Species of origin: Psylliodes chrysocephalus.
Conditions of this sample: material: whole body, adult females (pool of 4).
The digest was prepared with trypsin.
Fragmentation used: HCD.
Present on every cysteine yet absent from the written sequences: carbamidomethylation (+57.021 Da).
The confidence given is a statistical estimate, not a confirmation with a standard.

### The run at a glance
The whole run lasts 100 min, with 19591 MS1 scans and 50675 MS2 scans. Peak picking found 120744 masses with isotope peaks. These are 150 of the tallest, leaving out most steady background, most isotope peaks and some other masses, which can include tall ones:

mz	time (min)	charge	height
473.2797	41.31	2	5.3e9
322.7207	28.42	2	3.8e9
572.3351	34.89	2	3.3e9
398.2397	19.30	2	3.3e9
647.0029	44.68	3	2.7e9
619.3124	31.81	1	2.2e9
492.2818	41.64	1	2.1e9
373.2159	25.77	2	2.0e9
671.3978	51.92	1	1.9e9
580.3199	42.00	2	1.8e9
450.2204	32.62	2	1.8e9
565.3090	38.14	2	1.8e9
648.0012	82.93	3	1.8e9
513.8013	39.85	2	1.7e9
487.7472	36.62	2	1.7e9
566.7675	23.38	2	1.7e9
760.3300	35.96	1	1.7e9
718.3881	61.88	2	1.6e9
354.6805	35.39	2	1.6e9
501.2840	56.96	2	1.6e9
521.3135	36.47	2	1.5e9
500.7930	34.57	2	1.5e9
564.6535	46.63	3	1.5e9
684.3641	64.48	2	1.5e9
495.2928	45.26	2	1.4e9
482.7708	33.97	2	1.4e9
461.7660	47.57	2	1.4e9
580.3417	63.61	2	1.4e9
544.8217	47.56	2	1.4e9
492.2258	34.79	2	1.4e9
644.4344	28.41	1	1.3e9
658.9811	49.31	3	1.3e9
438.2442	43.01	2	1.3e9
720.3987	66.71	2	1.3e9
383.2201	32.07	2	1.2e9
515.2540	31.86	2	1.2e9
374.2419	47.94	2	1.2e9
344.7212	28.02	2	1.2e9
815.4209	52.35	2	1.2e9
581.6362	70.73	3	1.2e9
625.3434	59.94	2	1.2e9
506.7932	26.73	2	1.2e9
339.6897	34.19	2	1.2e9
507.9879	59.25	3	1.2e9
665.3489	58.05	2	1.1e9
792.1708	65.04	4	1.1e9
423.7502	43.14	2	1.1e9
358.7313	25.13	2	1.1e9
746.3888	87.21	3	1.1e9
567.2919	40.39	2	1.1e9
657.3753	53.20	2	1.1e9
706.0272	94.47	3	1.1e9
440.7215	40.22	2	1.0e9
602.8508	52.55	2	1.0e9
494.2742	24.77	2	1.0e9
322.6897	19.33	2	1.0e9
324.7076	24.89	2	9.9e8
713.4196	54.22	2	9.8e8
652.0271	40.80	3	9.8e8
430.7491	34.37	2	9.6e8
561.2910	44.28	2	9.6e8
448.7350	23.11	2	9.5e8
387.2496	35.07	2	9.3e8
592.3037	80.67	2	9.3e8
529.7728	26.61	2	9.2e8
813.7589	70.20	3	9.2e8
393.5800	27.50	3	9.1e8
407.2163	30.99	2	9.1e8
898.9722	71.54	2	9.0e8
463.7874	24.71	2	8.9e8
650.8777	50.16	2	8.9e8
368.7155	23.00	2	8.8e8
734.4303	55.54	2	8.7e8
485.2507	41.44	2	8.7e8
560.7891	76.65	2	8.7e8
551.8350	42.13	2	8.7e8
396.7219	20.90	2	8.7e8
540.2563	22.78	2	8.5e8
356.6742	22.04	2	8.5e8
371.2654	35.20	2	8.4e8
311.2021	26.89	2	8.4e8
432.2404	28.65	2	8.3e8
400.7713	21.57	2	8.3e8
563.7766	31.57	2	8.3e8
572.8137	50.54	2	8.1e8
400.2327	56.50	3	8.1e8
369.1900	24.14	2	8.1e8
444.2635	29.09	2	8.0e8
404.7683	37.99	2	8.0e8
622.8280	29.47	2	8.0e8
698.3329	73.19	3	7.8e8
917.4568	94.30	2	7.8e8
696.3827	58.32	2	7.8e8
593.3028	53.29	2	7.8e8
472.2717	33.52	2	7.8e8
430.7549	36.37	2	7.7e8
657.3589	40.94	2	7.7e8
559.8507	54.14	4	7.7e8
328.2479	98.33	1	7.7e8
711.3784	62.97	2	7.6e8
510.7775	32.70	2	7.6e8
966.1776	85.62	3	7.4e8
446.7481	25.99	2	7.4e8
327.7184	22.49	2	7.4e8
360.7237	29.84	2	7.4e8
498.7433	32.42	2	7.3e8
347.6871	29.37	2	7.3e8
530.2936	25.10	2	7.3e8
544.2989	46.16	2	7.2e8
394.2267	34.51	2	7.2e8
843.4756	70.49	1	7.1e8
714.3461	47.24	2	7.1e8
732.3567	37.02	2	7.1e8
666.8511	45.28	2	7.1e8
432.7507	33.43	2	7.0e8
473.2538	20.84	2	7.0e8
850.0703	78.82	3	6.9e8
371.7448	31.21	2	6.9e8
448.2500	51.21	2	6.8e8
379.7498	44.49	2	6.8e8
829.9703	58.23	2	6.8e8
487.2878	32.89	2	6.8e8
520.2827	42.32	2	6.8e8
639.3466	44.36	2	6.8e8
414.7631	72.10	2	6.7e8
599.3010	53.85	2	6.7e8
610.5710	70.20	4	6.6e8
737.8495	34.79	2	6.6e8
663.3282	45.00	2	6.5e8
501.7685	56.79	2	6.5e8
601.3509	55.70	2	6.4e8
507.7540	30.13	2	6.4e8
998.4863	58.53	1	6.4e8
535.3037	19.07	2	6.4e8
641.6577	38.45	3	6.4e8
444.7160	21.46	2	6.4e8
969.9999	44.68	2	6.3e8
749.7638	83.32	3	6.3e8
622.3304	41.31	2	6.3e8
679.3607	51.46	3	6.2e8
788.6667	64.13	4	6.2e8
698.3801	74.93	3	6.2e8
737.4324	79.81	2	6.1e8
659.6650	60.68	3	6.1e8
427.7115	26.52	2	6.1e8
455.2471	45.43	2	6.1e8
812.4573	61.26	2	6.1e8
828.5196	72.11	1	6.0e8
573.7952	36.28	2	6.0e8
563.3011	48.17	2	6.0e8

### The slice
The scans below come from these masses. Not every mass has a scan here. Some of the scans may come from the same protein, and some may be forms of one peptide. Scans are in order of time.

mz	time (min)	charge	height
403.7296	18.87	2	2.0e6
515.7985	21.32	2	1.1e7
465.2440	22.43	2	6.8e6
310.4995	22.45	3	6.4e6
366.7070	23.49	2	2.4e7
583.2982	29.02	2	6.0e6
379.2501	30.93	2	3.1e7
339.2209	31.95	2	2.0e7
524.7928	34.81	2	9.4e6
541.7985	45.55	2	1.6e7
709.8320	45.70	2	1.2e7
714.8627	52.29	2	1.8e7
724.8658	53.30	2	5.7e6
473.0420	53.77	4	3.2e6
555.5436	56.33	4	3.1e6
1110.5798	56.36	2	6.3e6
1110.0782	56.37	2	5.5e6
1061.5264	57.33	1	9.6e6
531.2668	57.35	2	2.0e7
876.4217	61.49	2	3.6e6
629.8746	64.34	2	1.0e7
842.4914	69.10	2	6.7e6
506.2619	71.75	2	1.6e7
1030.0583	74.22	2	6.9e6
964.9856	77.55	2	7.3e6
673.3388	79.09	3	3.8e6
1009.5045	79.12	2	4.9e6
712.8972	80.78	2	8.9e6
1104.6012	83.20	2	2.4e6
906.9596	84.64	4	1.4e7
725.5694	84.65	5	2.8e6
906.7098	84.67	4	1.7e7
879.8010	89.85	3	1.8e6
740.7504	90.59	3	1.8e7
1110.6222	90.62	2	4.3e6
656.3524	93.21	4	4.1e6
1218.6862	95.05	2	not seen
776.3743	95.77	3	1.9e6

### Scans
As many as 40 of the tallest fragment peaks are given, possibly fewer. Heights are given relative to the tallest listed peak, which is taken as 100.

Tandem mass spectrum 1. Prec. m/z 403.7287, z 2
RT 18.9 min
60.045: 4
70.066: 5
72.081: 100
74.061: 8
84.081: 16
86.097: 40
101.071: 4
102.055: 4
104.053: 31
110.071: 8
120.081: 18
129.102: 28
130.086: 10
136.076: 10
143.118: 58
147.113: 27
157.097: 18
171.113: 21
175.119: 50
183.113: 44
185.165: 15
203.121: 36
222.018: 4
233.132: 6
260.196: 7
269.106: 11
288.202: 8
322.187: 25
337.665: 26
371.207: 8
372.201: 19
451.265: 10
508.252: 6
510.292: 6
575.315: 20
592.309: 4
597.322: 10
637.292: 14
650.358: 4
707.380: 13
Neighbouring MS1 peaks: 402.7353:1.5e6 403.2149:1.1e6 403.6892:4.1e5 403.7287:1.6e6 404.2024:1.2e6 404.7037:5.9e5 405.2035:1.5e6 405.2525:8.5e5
Matched peaks:
Imm-V	72.08
Imm-L/I	86.10
Imm-Q	101.07
a2	129.10
Imm-Y	136.08
b2	157.10
y1	175.12
y2	288.20
y3	451.27
y5	650.36
y6	707.38
Candidates:
1. VGAQYLR (confidence 0.99)

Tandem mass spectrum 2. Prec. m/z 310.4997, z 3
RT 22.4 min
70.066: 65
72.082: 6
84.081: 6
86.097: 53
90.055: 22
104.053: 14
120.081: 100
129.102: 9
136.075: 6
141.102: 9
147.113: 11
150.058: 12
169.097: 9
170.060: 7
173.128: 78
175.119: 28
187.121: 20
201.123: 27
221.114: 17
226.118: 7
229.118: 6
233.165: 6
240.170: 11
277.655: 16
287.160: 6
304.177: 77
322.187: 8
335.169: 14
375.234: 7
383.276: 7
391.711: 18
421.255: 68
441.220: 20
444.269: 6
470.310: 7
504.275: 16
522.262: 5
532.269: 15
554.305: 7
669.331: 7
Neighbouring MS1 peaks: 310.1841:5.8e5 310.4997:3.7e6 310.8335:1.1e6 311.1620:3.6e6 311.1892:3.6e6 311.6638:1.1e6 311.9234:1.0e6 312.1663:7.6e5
Matched peaks:
Imm-L/I	86.10
Imm-F	120.08
y1	175.12
y3++	221.11
a2	233.17
y4++	277.66
y5++	335.17
y6++	391.71
y3	441.22
y4	554.31
y5	669.33
Candidates:
1. FLDIHER (confidence 0.99)

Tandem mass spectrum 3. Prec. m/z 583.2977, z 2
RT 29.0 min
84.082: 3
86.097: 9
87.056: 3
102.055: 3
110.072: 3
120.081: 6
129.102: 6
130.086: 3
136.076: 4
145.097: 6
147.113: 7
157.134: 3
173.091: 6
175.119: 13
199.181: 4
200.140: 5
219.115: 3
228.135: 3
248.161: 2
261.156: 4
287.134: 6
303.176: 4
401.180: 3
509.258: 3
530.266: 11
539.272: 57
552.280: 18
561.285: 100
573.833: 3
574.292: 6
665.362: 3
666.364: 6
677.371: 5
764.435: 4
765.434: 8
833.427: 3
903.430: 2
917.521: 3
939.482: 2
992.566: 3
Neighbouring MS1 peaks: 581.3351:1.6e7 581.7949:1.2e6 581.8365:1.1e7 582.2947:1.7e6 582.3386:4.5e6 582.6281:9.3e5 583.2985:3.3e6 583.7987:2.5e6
Matched peaks: none made
Candidates: unknown

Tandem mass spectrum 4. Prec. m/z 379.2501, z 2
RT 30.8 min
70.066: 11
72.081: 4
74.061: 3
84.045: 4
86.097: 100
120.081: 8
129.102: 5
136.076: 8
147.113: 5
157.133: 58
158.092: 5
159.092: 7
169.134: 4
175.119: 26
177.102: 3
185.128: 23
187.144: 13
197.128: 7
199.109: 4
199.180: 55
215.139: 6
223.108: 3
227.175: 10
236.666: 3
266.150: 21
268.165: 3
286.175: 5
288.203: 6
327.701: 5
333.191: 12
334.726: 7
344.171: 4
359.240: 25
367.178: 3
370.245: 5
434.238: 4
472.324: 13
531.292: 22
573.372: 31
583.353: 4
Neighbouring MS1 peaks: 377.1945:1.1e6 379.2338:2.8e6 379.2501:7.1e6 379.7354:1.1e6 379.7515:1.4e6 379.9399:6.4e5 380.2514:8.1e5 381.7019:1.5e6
Matched peaks:
Imm-T	74.06
Imm-L/I	86.10
a2	157.13
y1-NH3	158.09
y1	175.12
b2	185.13
internal-IT-CO	187.14
internal-IT-H2O	197.13
internal-LL-CO	199.18
internal-IT	215.14
internal-LL	227.18
y4++	236.67
b3-H2O	268.17
b3	286.18
y2	288.20
y6-H2O++	334.73
p-H2O++	370.25
y4	472.32
y5	573.37
Candidates:
1. AITALLR (confidence 0.75)

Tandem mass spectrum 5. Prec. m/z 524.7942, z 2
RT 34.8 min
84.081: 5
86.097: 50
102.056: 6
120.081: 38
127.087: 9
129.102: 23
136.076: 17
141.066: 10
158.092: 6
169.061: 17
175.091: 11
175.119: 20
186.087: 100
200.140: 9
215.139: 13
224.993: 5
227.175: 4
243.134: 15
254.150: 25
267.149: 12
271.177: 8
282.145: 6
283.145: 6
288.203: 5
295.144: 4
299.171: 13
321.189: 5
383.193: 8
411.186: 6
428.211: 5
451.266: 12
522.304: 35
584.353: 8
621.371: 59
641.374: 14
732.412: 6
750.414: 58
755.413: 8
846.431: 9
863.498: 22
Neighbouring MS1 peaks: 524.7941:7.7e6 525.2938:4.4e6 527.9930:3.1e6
Matched peaks:
Imm-L/I	86.10
Imm-E	102.06
Imm-Y	136.08
a2	158.09
b2-NH3	169.06
y1	175.12
b2	186.09
internal-IE-CO	215.14
internal-IE	243.13
a3	271.18
b3-NH3	282.15
y2	288.20
b3	299.17
b4-NH3	411.19
b4	428.21
y3	451.27
y4	522.30
y5	621.37
y6	750.41
y7	863.50
Candidates:
1. ANIEVAYLR (confidence 0.99)

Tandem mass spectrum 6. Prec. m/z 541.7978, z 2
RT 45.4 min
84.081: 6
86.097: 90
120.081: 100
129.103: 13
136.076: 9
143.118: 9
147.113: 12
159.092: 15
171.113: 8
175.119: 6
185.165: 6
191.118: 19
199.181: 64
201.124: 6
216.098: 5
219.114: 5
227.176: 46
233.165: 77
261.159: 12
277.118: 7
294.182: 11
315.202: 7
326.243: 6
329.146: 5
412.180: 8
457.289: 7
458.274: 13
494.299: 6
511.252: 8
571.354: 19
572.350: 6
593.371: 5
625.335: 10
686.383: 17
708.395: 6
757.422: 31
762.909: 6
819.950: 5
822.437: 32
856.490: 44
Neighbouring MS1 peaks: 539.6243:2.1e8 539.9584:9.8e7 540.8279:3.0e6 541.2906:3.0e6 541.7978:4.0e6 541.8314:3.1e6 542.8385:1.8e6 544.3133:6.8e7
Matched peaks:
Imm-K-NH3	84.08
Imm-L/I	86.10
Imm-F	120.08
y1-H2O	129.10
y1	147.11
internal-VT	201.12
a2	233.17
b2	261.16
y2	294.18
internal-NDV	329.15
y4	494.30
y5	593.37
y6	708.40
y7	822.44
Candidates:
1. FINDVTVFK (confidence 0.99)

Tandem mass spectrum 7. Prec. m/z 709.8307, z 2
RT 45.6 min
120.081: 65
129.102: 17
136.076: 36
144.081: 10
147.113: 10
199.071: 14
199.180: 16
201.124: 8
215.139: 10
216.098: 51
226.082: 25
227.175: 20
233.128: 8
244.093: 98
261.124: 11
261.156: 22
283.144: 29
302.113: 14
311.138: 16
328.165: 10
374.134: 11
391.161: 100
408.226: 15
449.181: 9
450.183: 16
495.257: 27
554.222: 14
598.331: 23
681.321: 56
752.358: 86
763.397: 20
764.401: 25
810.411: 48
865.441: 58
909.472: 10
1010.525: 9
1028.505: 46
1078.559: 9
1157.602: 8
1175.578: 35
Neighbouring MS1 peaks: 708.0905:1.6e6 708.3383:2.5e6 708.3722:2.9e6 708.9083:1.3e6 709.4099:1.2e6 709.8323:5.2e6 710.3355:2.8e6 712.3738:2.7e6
Matched peaks:
Imm-F	120.08
y1-H2O	129.10
Imm-Y	136.08
y1	147.11
a2	216.10
b2-H2O	226.08
b2	244.09
y3	261.16
internal-FY-CO	283.14
internal-FY	311.14
b3-NH3	374.13
b3	391.16
y4	408.23
y5	495.26
b4	554.22
y7	681.32
y8	752.36
y9	865.44
y10	1028.51
y11	1175.58
Candidates:
1. NEFYIAGESFGGK (confidence 0.99)
Apparently also in the isolation window: YPFTVPDAPSAPR (2+), giving b2 261.12, y6 598.33, y8 810.41, y10 1010.53, y11 1157.60

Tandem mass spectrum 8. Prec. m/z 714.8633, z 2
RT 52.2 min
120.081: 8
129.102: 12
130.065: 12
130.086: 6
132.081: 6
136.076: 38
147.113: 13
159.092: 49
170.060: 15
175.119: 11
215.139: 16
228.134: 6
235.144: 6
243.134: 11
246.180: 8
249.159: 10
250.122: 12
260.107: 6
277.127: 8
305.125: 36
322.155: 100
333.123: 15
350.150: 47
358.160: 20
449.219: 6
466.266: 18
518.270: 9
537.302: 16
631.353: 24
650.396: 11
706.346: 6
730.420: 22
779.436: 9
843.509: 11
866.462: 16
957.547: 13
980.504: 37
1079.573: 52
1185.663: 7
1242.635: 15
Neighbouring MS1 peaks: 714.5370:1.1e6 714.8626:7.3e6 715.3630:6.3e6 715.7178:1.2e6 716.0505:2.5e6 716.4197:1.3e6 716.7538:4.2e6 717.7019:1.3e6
Matched peaks:
y1-H2O	129.10
y1-NH3	130.09
Imm-Y	136.08
y1	147.11
Imm-W	159.09
internal-EL-CO	215.14
internal-EL	243.13
y2	246.18
a2	322.16
b2	350.15
b3	449.22
y4	466.27
y5	537.30
p-NH3++	706.35
y7	779.44
y8	866.46
y9	980.50
y10	1079.57
y11	1242.64
Candidates:
1. WYVNSELAGYVK (confidence 0.99)

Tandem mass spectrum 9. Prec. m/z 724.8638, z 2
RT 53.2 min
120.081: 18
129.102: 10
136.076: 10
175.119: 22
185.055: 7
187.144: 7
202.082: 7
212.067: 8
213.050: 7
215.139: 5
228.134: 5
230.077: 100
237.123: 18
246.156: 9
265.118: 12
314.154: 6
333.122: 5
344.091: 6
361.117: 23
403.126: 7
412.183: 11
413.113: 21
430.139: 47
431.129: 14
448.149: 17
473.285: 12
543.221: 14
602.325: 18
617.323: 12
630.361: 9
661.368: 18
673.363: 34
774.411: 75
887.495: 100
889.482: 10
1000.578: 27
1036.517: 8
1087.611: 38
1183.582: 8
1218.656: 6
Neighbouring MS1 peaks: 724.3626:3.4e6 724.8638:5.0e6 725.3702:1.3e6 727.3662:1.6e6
Matched peaks:
y1	175.12
internal-LT-CO	187.14
a2	202.08
b2-H2O	212.07
b2-NH3	213.05
internal-LT	215.14
internal-NI	228.13
b2	230.08
y2	246.16
a3	333.12
b3-NH3	344.09
b3	361.12
b4-H2O	430.14
b4	448.15
y4	473.29
b5-H2O	543.22
y5	602.33
y6	673.36
y7	774.41
y8	887.50
y9	1000.58
y10	1087.61
y11	1218.66
Candidates:
1. DNMSILTAENIAR isolated at M+1 (confidence 0.99)

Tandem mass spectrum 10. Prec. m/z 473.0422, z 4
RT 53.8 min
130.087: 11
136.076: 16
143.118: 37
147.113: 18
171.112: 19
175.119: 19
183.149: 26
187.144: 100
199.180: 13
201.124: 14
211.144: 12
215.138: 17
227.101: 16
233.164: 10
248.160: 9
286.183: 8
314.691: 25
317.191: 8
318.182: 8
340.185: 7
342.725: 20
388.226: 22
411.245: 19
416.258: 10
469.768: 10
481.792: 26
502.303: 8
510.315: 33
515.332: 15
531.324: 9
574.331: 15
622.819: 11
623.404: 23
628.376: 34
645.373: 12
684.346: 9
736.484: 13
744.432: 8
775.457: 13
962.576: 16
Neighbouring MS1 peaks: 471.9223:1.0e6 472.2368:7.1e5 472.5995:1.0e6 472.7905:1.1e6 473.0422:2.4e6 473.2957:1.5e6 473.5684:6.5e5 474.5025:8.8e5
Matched peaks:
Imm-Y	136.08
y1	175.12
a2	187.14
b2	215.14
internal-LPE	340.19
y3	411.25
y8++	481.79
internal-PIKY	502.30
y4	510.32
y5	623.40
y6	736.48
y8	962.58
Candidates:
1. TIPIKYPLPEIIVVHR isolated at M+1 (confidence 0.90)

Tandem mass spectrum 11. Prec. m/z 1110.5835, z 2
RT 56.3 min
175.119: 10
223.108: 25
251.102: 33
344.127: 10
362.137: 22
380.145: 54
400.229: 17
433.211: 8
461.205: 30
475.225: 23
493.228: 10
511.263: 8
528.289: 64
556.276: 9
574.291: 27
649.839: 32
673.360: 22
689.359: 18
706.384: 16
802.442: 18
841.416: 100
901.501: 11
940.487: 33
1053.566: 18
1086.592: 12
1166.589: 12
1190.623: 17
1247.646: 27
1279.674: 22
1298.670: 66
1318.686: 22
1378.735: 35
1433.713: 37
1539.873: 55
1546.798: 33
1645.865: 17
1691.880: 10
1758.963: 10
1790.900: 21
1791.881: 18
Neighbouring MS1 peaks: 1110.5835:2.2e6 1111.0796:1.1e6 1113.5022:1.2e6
Matched peaks:
y1	175.12
b3-H2O	344.13
b3	362.14
y3	400.23
a4	433.21
b4	461.21
y4-NH3	511.26
y4	528.29
b5-H2O	556.28
b5	574.29
b6	673.36
y7	841.42
y8	940.49
y9	1053.57
b11	1166.59
y10	1190.62
y11	1247.65
b12	1279.67
y12	1318.69
b13	1378.74
y13	1433.71
y14	1546.80
y15	1645.87
b16	1691.88
y16	1758.96
Candidates:
1. MTEVLVIDAGHLVPTDQPQR isolated at M+1 (confidence 0.99)

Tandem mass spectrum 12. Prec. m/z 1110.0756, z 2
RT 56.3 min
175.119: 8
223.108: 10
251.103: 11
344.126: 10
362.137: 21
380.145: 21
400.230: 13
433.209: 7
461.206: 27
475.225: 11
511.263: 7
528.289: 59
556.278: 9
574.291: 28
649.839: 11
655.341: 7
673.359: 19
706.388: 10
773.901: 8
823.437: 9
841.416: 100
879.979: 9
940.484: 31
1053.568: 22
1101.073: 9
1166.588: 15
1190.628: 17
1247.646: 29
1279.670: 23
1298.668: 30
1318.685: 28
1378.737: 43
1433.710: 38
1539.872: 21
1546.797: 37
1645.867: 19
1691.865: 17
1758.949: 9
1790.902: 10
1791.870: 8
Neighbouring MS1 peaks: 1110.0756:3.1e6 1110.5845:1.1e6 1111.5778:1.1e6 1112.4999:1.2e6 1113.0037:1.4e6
Matched peaks:
y1	175.12
b3-H2O	344.13
b3	362.14
y3	400.23
a4	433.21
b4	461.21
y4-NH3	511.26
y4	528.29
b5-H2O	556.28
b5	574.29
b6	673.36
y14++	773.90
y15++	823.44
y7	841.42
y16++	879.98
y8	940.48
y9	1053.57
p-H2O++	1101.07
b11	1166.59
y10	1190.63
y11	1247.65
b12	1279.67
y12	1318.69
b13	1378.74
y13	1433.71
y14	1546.80
y15	1645.87
b16	1691.87
y16	1758.95
Candidates:
1. MTEVLVIDAGHLVPTDQPQR (confidence 0.99)

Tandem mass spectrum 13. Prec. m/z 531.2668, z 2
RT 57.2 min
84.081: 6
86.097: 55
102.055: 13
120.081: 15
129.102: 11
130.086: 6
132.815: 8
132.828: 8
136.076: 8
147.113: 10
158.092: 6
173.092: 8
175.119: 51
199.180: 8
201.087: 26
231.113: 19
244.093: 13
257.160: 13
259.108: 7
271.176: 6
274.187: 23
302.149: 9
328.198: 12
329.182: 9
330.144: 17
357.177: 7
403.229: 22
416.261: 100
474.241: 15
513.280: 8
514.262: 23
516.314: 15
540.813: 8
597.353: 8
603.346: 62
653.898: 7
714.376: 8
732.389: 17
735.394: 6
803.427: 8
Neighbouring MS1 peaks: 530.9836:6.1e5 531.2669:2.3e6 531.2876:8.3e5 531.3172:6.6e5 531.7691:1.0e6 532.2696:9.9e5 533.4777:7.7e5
Matched peaks:
Imm-L/I	86.10
Imm-E	102.06
Imm-F	120.08
y1-NH3	158.09
internal-AE-CO	173.09
y1	175.12
internal-AE	201.09
a2	231.11
y2-NH3	257.16
b2	259.11
y2	274.19
a3	302.15
b3	330.14
y3	403.23
y4	516.31
y5	603.35
y6-H2O	714.38
y6	732.39
y7	803.43
Candidates:
1. (pyro)-QFAESLEVR (confidence 0.99)

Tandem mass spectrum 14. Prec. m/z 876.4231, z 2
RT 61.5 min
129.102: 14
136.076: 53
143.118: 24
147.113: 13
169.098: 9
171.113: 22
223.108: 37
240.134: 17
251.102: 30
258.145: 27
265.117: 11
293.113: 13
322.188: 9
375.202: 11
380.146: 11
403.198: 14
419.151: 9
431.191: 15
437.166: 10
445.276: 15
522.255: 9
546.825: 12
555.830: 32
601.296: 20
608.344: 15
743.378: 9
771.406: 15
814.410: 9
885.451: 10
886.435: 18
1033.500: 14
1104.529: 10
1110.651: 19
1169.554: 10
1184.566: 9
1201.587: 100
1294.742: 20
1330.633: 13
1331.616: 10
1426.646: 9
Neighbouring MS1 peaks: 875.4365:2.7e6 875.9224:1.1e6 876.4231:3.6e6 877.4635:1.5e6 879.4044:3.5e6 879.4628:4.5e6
Matched peaks:
y1-H2O	129.10
Imm-Y	136.08
a2	143.12
y1	147.11
internal-PA	169.10
b2	171.11
internal-SY-CO	223.11
b3-H2O	240.13
internal-SY	251.10
b3	258.15
internal-YE-CO	265.12
internal-YE	293.11
internal-SYE	380.15
b4-H2O	403.20
internal-PAFD	431.19
y4	445.28
y10++	601.30
y5	608.34
y6	771.41
y7	886.44
y8	1033.50
y9	1104.53
y10-NH3	1184.57
y10	1201.59
y11	1330.63
Candidates:
1. GLSYEPAFDYYANLK isolated at M+1 (confidence 0.99)

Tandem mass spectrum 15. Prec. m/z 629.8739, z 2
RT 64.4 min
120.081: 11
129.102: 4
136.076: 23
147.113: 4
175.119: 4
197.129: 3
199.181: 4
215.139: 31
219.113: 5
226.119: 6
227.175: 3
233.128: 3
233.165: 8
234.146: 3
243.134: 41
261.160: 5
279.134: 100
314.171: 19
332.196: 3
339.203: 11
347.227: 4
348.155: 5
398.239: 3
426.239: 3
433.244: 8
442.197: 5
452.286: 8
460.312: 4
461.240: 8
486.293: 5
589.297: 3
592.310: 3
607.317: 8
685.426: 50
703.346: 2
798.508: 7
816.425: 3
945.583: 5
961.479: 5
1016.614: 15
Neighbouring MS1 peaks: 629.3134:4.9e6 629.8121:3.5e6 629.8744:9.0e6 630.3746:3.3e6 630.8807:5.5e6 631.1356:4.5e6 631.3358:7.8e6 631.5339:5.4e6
Matched peaks:
Imm-F	120.08
y1-H2O	129.10
y1	147.11
internal-IL-CO	199.18
a2	215.14
internal-AF	219.11
internal-PQ	226.12
internal-IL	227.18
internal-FI-CO	233.17
y2	234.15
b2	243.13
internal-FI	261.16
b3	314.17
internal-AFI	332.20
internal-IPQ	339.20
y3	347.23
internal-EAF	348.16
a4	433.24
internal-IPQI	452.29
y4	460.31
b4	461.24
y6	685.43
y7	798.51
y8	945.58
y9	1016.61
Candidates:
1. LEAFIPQILSK (confidence 0.99)

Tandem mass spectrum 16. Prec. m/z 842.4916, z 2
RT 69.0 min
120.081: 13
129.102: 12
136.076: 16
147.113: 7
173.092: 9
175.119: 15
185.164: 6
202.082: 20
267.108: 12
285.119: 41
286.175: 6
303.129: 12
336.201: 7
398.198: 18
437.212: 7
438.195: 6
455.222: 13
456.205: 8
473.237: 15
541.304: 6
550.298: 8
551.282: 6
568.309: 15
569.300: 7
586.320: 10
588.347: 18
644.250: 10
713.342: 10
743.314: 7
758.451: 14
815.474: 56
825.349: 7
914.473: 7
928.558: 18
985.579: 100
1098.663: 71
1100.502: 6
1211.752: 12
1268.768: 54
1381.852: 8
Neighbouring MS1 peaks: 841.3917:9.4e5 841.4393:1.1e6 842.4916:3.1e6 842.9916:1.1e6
Matched peaks:
internal-TA	173.09
y1	175.12
b2	202.08
b3-H2O	285.12
internal-TAI	286.18
b3	303.13
b5-H2O	455.22
b5-NH3	456.21
b5	473.24
b6-H2O	568.31
b6	586.32
y6	588.35
y8	758.45
y9	815.47
y10	928.56
y11	985.58
y12	1098.66
y13	1211.75
y14	1268.77
y15	1381.85
Candidates:
1. NSTIGIIGLGGIGTAIAR (confidence 0.99)

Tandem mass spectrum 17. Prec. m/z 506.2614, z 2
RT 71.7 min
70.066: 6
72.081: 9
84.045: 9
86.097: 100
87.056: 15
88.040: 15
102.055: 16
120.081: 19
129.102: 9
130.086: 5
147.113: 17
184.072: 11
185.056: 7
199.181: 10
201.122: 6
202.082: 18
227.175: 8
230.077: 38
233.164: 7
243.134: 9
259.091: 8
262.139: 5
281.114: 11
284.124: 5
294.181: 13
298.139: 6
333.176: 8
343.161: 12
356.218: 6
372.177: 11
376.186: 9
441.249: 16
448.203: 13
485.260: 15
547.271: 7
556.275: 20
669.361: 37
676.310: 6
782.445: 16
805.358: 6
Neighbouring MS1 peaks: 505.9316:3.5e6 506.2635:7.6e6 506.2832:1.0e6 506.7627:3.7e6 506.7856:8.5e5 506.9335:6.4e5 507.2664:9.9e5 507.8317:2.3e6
Matched peaks:
Imm-L/I	86.10
a1	87.06
Imm-D	88.04
Imm-F	120.08
y1-H2O	129.10
y1-NH3	130.09
y1	147.11
internal-IL-CO	199.18
a2	202.08
internal-IL	227.18
b2	230.08
y2	294.18
b3	343.16
internal-LDF	376.19
y3	441.25
y4	556.28
y5	669.36
y6	782.45
Candidates:
1. NDILDFFK (confidence 0.99)

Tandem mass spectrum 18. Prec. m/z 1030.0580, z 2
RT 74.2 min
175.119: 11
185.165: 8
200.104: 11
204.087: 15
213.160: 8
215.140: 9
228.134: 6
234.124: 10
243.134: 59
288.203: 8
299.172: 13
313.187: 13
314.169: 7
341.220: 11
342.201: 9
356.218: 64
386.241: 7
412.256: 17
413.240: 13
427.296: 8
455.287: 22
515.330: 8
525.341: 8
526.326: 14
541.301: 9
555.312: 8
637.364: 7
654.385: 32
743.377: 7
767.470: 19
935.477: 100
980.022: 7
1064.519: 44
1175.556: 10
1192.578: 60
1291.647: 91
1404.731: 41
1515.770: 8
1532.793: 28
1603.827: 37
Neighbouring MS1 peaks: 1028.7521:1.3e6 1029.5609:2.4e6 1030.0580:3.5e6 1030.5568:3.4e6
Matched peaks:
y1	175.12
internal-LV-CO	185.17
internal-AQ	200.10
internal-LV	213.16
a2	215.14
internal-VQ	228.13
b2	243.13
y2	288.20
internal-VAQ	299.17
internal-AQI	313.19
internal-QIV	341.22
internal-ELV	342.20
b3	356.22
internal-LVAQ	412.26
internal-ELVA	413.24
b4	455.29
y4	515.33
b5	526.33
b6	654.39
b7	767.47
y7	935.48
y8	1064.52
y9-NH3	1175.56
y9	1192.58
y10	1291.65
y11	1404.73
y12-NH3	1515.77
y12	1532.79
y13	1603.83
Candidates:
1. LELVAQIVQEPCYNILR isolated at M+1 (confidence 0.99)

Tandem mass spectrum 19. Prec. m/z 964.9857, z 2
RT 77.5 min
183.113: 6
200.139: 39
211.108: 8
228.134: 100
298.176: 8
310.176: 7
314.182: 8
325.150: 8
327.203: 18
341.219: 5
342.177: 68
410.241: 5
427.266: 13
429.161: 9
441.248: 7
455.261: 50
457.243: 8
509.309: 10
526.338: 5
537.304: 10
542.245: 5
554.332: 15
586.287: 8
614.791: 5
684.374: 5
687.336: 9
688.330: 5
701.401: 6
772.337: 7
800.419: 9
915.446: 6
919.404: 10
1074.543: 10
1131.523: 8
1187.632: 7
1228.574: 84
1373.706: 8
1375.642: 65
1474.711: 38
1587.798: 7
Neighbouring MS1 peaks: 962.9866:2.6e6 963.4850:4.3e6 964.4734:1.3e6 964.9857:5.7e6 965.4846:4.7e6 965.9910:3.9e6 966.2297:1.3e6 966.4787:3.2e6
Matched peaks:
a2	200.14
b2-NH3	211.11
b2	228.13
y2	310.18
a3	314.18
b3-NH3	325.15
internal-NIV	327.20
internal-LNI	341.22
b3	342.18
a4	427.27
internal-PSED	429.16
b4	455.26
y3	457.24
a5	526.34
b5-NH3	537.30
internal-PSEDL	542.25
b5	554.33
y4	586.29
y10++	614.79
b6-NH3	684.37
y5	687.34
y11++	688.33
b6	701.40
y6	800.42
y7	915.45
y9	1131.52
y10	1228.57
y11	1375.64
y12	1474.71
y13	1587.80
Candidates:
1. NLNIVFPSEDLTEFYK (confidence 0.99)

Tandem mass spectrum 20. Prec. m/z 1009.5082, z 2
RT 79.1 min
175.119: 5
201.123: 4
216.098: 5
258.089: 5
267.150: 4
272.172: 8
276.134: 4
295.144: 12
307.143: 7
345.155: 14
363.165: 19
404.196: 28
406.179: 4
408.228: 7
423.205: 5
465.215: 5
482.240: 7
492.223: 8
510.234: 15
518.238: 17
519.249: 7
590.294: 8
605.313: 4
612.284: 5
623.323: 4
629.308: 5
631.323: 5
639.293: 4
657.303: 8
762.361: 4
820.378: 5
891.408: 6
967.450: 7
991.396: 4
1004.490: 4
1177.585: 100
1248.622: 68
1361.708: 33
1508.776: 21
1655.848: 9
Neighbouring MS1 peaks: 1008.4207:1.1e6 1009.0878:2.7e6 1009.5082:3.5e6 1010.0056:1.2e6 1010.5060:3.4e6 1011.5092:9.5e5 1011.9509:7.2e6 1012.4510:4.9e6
Matched peaks:
y1	175.12
internal-SQ	216.10
internal-FF-CO	267.15
internal-QF	276.13
internal-FF	295.14
b3-H2O	345.16
b3	363.17
internal-FFI	408.23
internal-QFF	423.21
a4	482.24
b4-H2O	492.22
b4	510.23
y5	590.29
a5	629.31
b5-H2O	639.29
b5	657.30
y7	820.38
y8	967.45
y10	1177.59
y11	1248.62
y12	1361.71
y13	1508.78
y14	1655.85
Candidates:
1. FSQFFIAPLFTENATER (confidence 0.99)

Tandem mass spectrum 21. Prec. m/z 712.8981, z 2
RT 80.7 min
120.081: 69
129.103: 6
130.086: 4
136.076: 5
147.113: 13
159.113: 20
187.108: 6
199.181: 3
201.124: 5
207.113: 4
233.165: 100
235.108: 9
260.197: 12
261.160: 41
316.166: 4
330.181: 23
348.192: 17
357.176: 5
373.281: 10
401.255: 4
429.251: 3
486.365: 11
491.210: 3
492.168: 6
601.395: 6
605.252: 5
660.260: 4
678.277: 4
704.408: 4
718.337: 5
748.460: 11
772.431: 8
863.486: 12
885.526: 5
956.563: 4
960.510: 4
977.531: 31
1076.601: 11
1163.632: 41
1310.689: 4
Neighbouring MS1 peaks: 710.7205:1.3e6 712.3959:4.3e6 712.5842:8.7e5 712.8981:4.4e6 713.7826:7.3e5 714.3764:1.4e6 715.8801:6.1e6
Matched peaks:
Imm-F	120.08
y1-H2O	129.10
y1-NH3	130.09
y1	147.11
internal-SV-CO	159.11
internal-SV	187.11
internal-FS-CO	207.11
a2	233.17
internal-FS	235.11
y2	260.20
b2	261.16
b3-H2O	330.18
b3	348.19
y3	373.28
b4-H2O	429.25
y4	486.37
internal-DFDL	491.21
y5	601.40
y6	748.46
y7	863.49
y8-NH3	960.51
y8	977.53
y9	1076.60
y10	1163.63
y11	1310.69
Candidates:
1. LFSVNDFDLLLK isolated at M+1 (confidence 0.99)

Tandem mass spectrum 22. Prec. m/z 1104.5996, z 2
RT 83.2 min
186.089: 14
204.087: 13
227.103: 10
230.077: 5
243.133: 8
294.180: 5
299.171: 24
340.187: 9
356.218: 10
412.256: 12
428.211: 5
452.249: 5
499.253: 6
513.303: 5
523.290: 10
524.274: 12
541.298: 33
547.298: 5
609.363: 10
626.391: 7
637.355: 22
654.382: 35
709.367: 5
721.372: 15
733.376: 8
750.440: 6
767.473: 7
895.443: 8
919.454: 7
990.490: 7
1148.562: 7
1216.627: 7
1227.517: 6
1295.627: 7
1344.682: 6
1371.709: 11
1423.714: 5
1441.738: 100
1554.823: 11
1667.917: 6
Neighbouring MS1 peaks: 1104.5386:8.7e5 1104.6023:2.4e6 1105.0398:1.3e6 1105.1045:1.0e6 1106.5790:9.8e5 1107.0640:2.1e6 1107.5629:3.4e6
Matched peaks:
b2	186.09
internal-LE	243.13
y2	294.18
b3	299.17
internal-ILE	356.22
b4	412.26
y4	452.25
a5	513.30
y5	523.29
b5-NH3	524.27
b5	541.30
internal-PGAHAL	547.30
a6	626.39
b6-NH3	637.36
b6	654.38
y6	709.37
y13++	721.37
b7-NH3	750.44
b7	767.47
y7	895.44
y10	1216.63
y12	1344.68
y13-H2O	1423.71
y13	1441.74
y14	1554.82
y15	1667.92
Candidates:
1. ANILELIPGAHALWWASAFK (confidence 0.99)

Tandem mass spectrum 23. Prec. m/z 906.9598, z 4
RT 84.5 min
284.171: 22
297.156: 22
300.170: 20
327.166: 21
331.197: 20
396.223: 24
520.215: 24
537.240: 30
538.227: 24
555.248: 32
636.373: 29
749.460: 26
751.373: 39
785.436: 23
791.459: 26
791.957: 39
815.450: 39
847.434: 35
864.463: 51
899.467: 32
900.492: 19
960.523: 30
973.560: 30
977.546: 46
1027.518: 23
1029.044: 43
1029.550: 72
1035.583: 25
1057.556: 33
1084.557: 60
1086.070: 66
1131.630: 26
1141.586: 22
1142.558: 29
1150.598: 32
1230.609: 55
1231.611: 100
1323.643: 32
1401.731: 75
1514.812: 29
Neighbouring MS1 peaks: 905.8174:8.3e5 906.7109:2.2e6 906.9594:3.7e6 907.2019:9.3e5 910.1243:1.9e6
Matched peaks:
y2	284.17
internal-LW	300.17
internal-PGTA	327.17
b6-H2O	537.24
b6-NH3	538.23
b6	555.25
b8	751.37
y7	785.44
b9-NH3	847.43
b9	864.46
y8	899.47
b10-NH3	960.52
b10	977.55
y9	1027.52
y20++	1029.04
y20++ isotope	1029.55
y21++	1057.56
y10	1084.56
y22++	1086.07
y23-H2O++	1141.59
y23++	1150.60
y24++	1230.61
y11	1231.61
b12	1323.64
y13	1401.73
y14	1514.81
Candidates:
1. NNPGTAPVILWCEGGPSASSLLGLFGQNGPFSLHK isolated at M+2 (confidence 0.99)

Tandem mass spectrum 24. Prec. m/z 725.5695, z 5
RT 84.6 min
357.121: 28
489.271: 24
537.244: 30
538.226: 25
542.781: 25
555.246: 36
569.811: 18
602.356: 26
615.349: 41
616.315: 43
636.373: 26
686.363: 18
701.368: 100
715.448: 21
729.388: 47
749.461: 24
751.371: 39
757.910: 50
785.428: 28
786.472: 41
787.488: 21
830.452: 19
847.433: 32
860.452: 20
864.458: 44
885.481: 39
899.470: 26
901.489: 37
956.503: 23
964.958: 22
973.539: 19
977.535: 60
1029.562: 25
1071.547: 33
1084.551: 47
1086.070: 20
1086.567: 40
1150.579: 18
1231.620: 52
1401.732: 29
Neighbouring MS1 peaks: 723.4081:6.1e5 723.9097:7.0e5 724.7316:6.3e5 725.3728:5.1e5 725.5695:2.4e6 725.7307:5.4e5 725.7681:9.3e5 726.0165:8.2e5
Matched peaks:
b6-H2O	537.24
b6-NH3	538.23
y10++	542.78
b6	555.25
y11++	616.32
y20+++	686.36
y13++	701.37
b8	751.37
y14++	757.91
y7	785.43
b9-NH3	847.43
b9	864.46
y8	899.47
y17++	901.49
b10	977.54
y10	1084.55
y22++	1086.07
y22++ isotope	1086.57
y23++	1150.58
y11	1231.62
y13	1401.73
Candidates:
1. NNPGTAPVILWCEGGPSASSLLGLFGQNGPFSLHK isolated at M+1 (confidence 0.90)

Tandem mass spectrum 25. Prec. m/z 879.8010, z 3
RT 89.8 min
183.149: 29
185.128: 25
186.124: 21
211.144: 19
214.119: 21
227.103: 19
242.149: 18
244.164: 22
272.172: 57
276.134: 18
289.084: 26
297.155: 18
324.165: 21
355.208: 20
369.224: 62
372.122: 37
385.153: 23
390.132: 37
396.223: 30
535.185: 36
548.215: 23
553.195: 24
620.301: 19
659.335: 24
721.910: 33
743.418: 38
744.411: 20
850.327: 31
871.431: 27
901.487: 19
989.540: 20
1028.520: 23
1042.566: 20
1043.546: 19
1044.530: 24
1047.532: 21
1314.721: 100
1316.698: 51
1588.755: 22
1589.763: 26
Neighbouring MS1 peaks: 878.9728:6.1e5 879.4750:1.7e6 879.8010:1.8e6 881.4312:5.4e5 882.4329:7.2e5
Matched peaks: none made
Candidates: no confident match

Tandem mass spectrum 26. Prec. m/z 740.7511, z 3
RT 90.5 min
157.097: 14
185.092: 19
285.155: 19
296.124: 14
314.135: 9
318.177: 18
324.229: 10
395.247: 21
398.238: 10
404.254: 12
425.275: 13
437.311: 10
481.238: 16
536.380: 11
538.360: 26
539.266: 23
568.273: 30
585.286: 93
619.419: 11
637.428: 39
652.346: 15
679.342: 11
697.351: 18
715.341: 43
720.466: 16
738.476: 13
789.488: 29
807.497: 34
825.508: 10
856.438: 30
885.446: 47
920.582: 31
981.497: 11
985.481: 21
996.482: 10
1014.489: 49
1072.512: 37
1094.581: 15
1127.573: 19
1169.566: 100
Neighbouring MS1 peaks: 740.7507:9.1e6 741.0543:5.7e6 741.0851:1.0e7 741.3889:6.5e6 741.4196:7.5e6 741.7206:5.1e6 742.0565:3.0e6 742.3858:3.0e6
Matched peaks:
internal-PS-CO	157.10
internal-PS	185.09
internal-PSE-H2O	296.12
internal-PSE	314.14
internal-PIL	324.23
b4	425.28
internal-PILL	437.31
internal-PILLV	536.38
b5	538.36
y4	539.27
y10++	585.29
b6-H2O	619.42
b6	637.43
y5	652.35
b7-H2O	720.47
b7	738.48
b8-H2O	807.50
b8	825.51
y7	856.44
b9-H2O	920.58
y8	985.48
y9	1072.51
y10	1169.57
Candidates:
1. TPILLVTSLIPSEGFINFMK (confidence 0.75)

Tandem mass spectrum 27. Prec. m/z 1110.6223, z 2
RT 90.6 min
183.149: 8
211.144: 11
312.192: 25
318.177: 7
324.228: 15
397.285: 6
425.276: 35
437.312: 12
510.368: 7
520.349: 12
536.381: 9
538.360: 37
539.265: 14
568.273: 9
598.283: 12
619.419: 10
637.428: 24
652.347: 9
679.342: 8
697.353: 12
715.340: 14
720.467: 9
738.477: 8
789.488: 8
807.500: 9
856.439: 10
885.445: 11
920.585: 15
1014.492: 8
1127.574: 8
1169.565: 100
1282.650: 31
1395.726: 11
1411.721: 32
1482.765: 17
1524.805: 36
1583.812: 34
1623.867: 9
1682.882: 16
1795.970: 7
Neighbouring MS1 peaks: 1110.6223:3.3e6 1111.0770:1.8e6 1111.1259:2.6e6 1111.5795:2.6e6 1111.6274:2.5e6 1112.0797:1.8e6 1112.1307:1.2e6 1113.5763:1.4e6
Matched peaks:
internal-PI-CO	183.15
internal-PI	211.14
b3	312.19
internal-PIL	324.23
b4	425.28
internal-PILL	437.31
a5	510.37
b5-H2O	520.35
internal-PILLV	536.38
b5	538.36
y4	539.27
b6-H2O	619.42
b6	637.43
y5	652.35
b7-H2O	720.47
b7	738.48
b8-H2O	807.50
y7	856.44
b9-H2O	920.59
y10	1169.57
y11	1282.65
y12	1395.73
y13	1482.77
y14	1583.81
y15	1682.88
y16	1795.97
Candidates:
1. TPILLVTSLIPSEGFINFMK (confidence 0.75)

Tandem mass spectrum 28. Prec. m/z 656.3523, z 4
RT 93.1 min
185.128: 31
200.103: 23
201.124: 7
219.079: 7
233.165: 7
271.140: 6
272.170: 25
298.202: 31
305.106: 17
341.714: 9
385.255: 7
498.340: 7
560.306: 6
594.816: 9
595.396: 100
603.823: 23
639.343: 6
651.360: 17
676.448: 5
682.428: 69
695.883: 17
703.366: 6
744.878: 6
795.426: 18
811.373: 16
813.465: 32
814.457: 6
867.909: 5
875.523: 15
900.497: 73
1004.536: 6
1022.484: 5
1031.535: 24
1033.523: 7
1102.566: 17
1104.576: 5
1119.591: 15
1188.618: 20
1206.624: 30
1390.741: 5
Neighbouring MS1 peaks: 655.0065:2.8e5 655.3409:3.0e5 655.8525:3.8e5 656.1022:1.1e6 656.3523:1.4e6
Matched peaks:
b2	185.13
internal-AQ	200.10
internal-SL	201.12
internal-MS	219.08
internal-AQA	271.14
y2	272.17
y5++	298.20
y6++	341.71
y3	385.26
y4	498.34
b10++	560.31
b11-H2O++	594.82
y5	595.40
b11++	603.82
p-H2O++++	651.36
y6	682.43
b13++	695.88
b15++	795.43
y7	813.47
b8	875.52
y8	900.50
y9	1031.54
y10	1102.57
b10	1119.59
b11-H2O	1188.62
b11	1206.62
b13	1390.74
Candidates:
1. ALELVHIVEDSLAQAMSMSPLLPR isolated at M+2 (confidence 0.99)

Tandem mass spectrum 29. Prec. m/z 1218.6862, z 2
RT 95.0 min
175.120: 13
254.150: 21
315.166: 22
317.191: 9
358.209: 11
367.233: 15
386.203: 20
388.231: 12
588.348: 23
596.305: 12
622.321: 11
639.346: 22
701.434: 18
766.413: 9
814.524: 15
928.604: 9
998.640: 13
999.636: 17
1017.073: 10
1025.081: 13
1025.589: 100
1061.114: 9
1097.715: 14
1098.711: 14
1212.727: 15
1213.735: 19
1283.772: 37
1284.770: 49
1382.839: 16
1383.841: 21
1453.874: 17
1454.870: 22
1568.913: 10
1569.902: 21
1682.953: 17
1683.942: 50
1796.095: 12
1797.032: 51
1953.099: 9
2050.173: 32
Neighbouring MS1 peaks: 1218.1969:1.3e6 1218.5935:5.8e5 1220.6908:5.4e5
Matched peaks:
y1	175.12
internal-PGV	254.15
b3	315.17
y3	317.19
a4	358.21
internal-PGVL	367.23
b4	386.20
y4	388.23
y6	588.35
b7-NH3	622.32
b7	639.35
y7	701.43
y8	814.52
y10	998.64
y10 isotope	999.64
y21-NH3++	1017.07
y21++	1025.59
y22++	1061.11
y11	1097.72
y11 isotope	1098.71
y12	1212.73
y12 isotope	1213.74
y13	1283.77
y13 isotope	1284.77
y14	1382.84
y14 isotope	1383.84
y15	1453.87
y15 isotope	1454.87
y16	1568.91
y17	1683.94
y18	1797.03
y20	1953.10
y21	2050.17
Candidates:
1. LSNAPGVLN(deam)DAVADVALLLSLAAAR isolated at M+1 (confidence 0.90)

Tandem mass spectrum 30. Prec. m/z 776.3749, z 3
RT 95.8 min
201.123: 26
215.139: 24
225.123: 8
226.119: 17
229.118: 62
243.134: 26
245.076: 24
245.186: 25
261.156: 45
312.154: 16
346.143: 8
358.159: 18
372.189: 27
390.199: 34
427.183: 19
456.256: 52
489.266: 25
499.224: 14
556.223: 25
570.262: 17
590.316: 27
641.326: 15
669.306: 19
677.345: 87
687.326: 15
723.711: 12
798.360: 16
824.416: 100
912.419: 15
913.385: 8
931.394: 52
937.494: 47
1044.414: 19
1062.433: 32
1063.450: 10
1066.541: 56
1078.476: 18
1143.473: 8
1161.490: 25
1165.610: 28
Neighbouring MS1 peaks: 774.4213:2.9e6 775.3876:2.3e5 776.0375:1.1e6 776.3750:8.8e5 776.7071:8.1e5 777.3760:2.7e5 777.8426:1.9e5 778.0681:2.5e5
Matched peaks:
internal-SL	201.12
internal-EL-CO	215.14
internal-EL-H2O	225.12
internal-LD	229.12
internal-EL	243.13
internal-DE	245.08
y2	261.16
b3-H2O	312.15
internal-DMV	346.14
internal-LDE	358.16
y3-H2O	372.19
y3	390.20
b4-H2O	427.18
y4	489.27
b5-H2O	556.22
y5	590.32
b6-H2O	669.31
y6	677.35
b6	687.33
b7-H2O	798.36
y7	824.42
b8-H2O	913.39
b8	931.39
y8	937.49
b9-H2O	1044.41
b9	1062.43
y9	1066.54
b10-H2O	1143.47
b10	1161.49
y10	1165.61
Candidates:
1. ESLDELEDMVVELFSTVENK isolated at M+1 (confidence 0.98)

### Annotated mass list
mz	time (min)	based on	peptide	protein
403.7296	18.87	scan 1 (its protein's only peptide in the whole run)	VGAQYLR	Thyroglobulin type-1 domain-containing protein (A0A9P0C7I6) (rests on one peptide)
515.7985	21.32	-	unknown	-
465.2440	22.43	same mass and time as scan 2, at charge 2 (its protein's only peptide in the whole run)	FLDIHER	Mitochondrial import inner membrane translocase subunit (A0A9P0GFC9) (rests on one peptide)
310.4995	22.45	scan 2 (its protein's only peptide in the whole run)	FLDIHER	Mitochondrial import inner membrane translocase subunit (A0A9P0GFC9) (rests on one peptide)
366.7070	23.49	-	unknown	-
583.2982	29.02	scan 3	unknown	-
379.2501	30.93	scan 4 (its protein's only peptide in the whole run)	AITALLR (uncertain)	Spaetzle domain-containing protein (A0A9P0CZJ0), if the peptide is right (rests on one peptide)
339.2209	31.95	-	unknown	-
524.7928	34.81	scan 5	ANIEVAYLR	Insulin-degrading enzyme (A0A9P0CLR2)
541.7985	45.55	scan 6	FINDVTVFK	Insulin-degrading enzyme (A0A9P0CLR2)
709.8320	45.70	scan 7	NEFYIAGESFGGK	Serine carboxypeptidase (A0A9P0CPU7)
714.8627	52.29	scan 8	WYVNSELAGYVK	Serine carboxypeptidase (A0A9P0CPU7)
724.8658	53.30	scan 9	DNMSILTAENIAR isolated at M+1	Glyoxylate reductase/hydroxypyruvate reductase (A0A9P0CG54)
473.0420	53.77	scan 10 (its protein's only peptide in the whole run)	TIPIKYPLPEIIVVHR isolated at M+1	Isoleucine--tRNA ligase, cytoplasmic (A0A9P0CJN0) (rests on one peptide)
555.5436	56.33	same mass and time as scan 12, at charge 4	MTEVLVIDAGHLVPTDQPQR	Serine carboxypeptidase (A0A9P0CPU7)
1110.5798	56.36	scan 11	MTEVLVIDAGHLVPTDQPQR isolated at M+1	Serine carboxypeptidase (A0A9P0CPU7)
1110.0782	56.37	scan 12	MTEVLVIDAGHLVPTDQPQR	Serine carboxypeptidase (A0A9P0CPU7)
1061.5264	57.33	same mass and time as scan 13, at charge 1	(pyro)-QFAESLEVR	Serine carboxypeptidase (A0A9P0CPU7)
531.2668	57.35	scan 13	(pyro)-QFAESLEVR	Serine carboxypeptidase (A0A9P0CPU7)
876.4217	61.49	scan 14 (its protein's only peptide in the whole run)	GLSYEPAFDYYANLK isolated at M+1	Isoleucine--tRNA ligase, cytoplasmic (A0A9P0CJN0) (rests on one peptide)
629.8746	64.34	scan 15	LEAFIPQILSK	Insulin-degrading enzyme (A0A9P0CLR2)
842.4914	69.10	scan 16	NSTIGIIGLGGIGTAIAR	Glyoxylate reductase/hydroxypyruvate reductase (A0A9P0CG54)
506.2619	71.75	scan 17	NDILDFFK	Insulin-degrading enzyme (A0A9P0CLR2)
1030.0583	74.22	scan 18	LELVAQIVQEPCYNILR isolated at M+1	Insulin-degrading enzyme (A0A9P0CLR2)
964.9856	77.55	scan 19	NLNIVFPSEDLTEFYK	Insulin-degrading enzyme (A0A9P0CLR2)
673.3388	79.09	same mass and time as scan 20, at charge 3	FSQFFIAPLFTENATER	Insulin-degrading enzyme (A0A9P0CLR2)
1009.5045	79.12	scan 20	FSQFFIAPLFTENATER	Insulin-degrading enzyme (A0A9P0CLR2)
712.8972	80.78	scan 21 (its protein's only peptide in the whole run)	LFSVNDFDLLLK isolated at M+1	Isoleucine--tRNA ligase, cytoplasmic (A0A9P0CJN0) (rests on one peptide)
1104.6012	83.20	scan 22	ANILELIPGAHALWWASAFK	Glyoxylate reductase/hydroxypyruvate reductase (A0A9P0CG54)
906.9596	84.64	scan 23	NNPGTAPVILWCEGGPSASSLLGLFGQNGPFSLHK isolated at M+2	Serine carboxypeptidase (A0A9P0CPU7)
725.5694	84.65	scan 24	NNPGTAPVILWCEGGPSASSLLGLFGQNGPFSLHK isolated at M+1	Serine carboxypeptidase (A0A9P0CPU7)
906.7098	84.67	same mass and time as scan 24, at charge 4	NNPGTAPVILWCEGGPSASSLLGLFGQNGPFSLHK isolated at M+1	Serine carboxypeptidase (A0A9P0CPU7)
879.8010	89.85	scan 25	unknown	-
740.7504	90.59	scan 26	TPILLVTSLIPSEGFINFMK (uncertain)	-
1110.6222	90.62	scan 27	TPILLVTSLIPSEGFINFMK (uncertain)	-
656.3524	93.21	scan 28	ALELVHIVEDSLAQAMSMSPLLPR isolated at M+2	Insulin-degrading enzyme (A0A9P0CLR2)
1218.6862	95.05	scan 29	LSNAPGVLN(deam)DAVADVALLLSLAAAR isolated at M+1	Glyoxylate reductase/hydroxypyruvate reductase (A0A9P0CG54)
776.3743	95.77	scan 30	ESLDELEDMVVELFSTVENK isolated at M+1	Insulin-degrading enzyme (A0A9P0CLR2)

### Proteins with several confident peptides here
- Scans 5, 6, 15, 17, 18, 19, 20, 28 and 30: 9 peptides of Insulin-degrading enzyme (PSYICH_LOCUS4806, A0A9P0CLR2). These scans cover residues 171-187, 268-287, 318-333, 718-728, 744-767, 814-830, 927-935, 940-947 and 989-997 of its 1021 residues.
- Scans 7, 8, 11, 12, 13, 23 and 24: 5 peptides of Serine carboxypeptidase (PSYICH_LOCUS3884, A0A9P0CPU7). These scans cover residues 90-124, 186-198, 271-279, 405-416 and 421-440 of its 455 residues.
- Scans 9, 16, 22 and 29: 4 peptides of Glyoxylate reductase/hydroxypyruvate reductase (PSYICH_LOCUS36, A0A9P0CG54). These scans cover residues 37-56, 94-118, 147-164 and 296-308 of its 321 residues.
- Scans 10, 14 and 21: 3 peptides of Isoleucine--tRNA ligase, cytoplasmic (PSYICH_LOCUS5470, A0A9P0CJN0). These scans cover residues 293-307, 840-855 and 1120-1131 of its 1206 residues.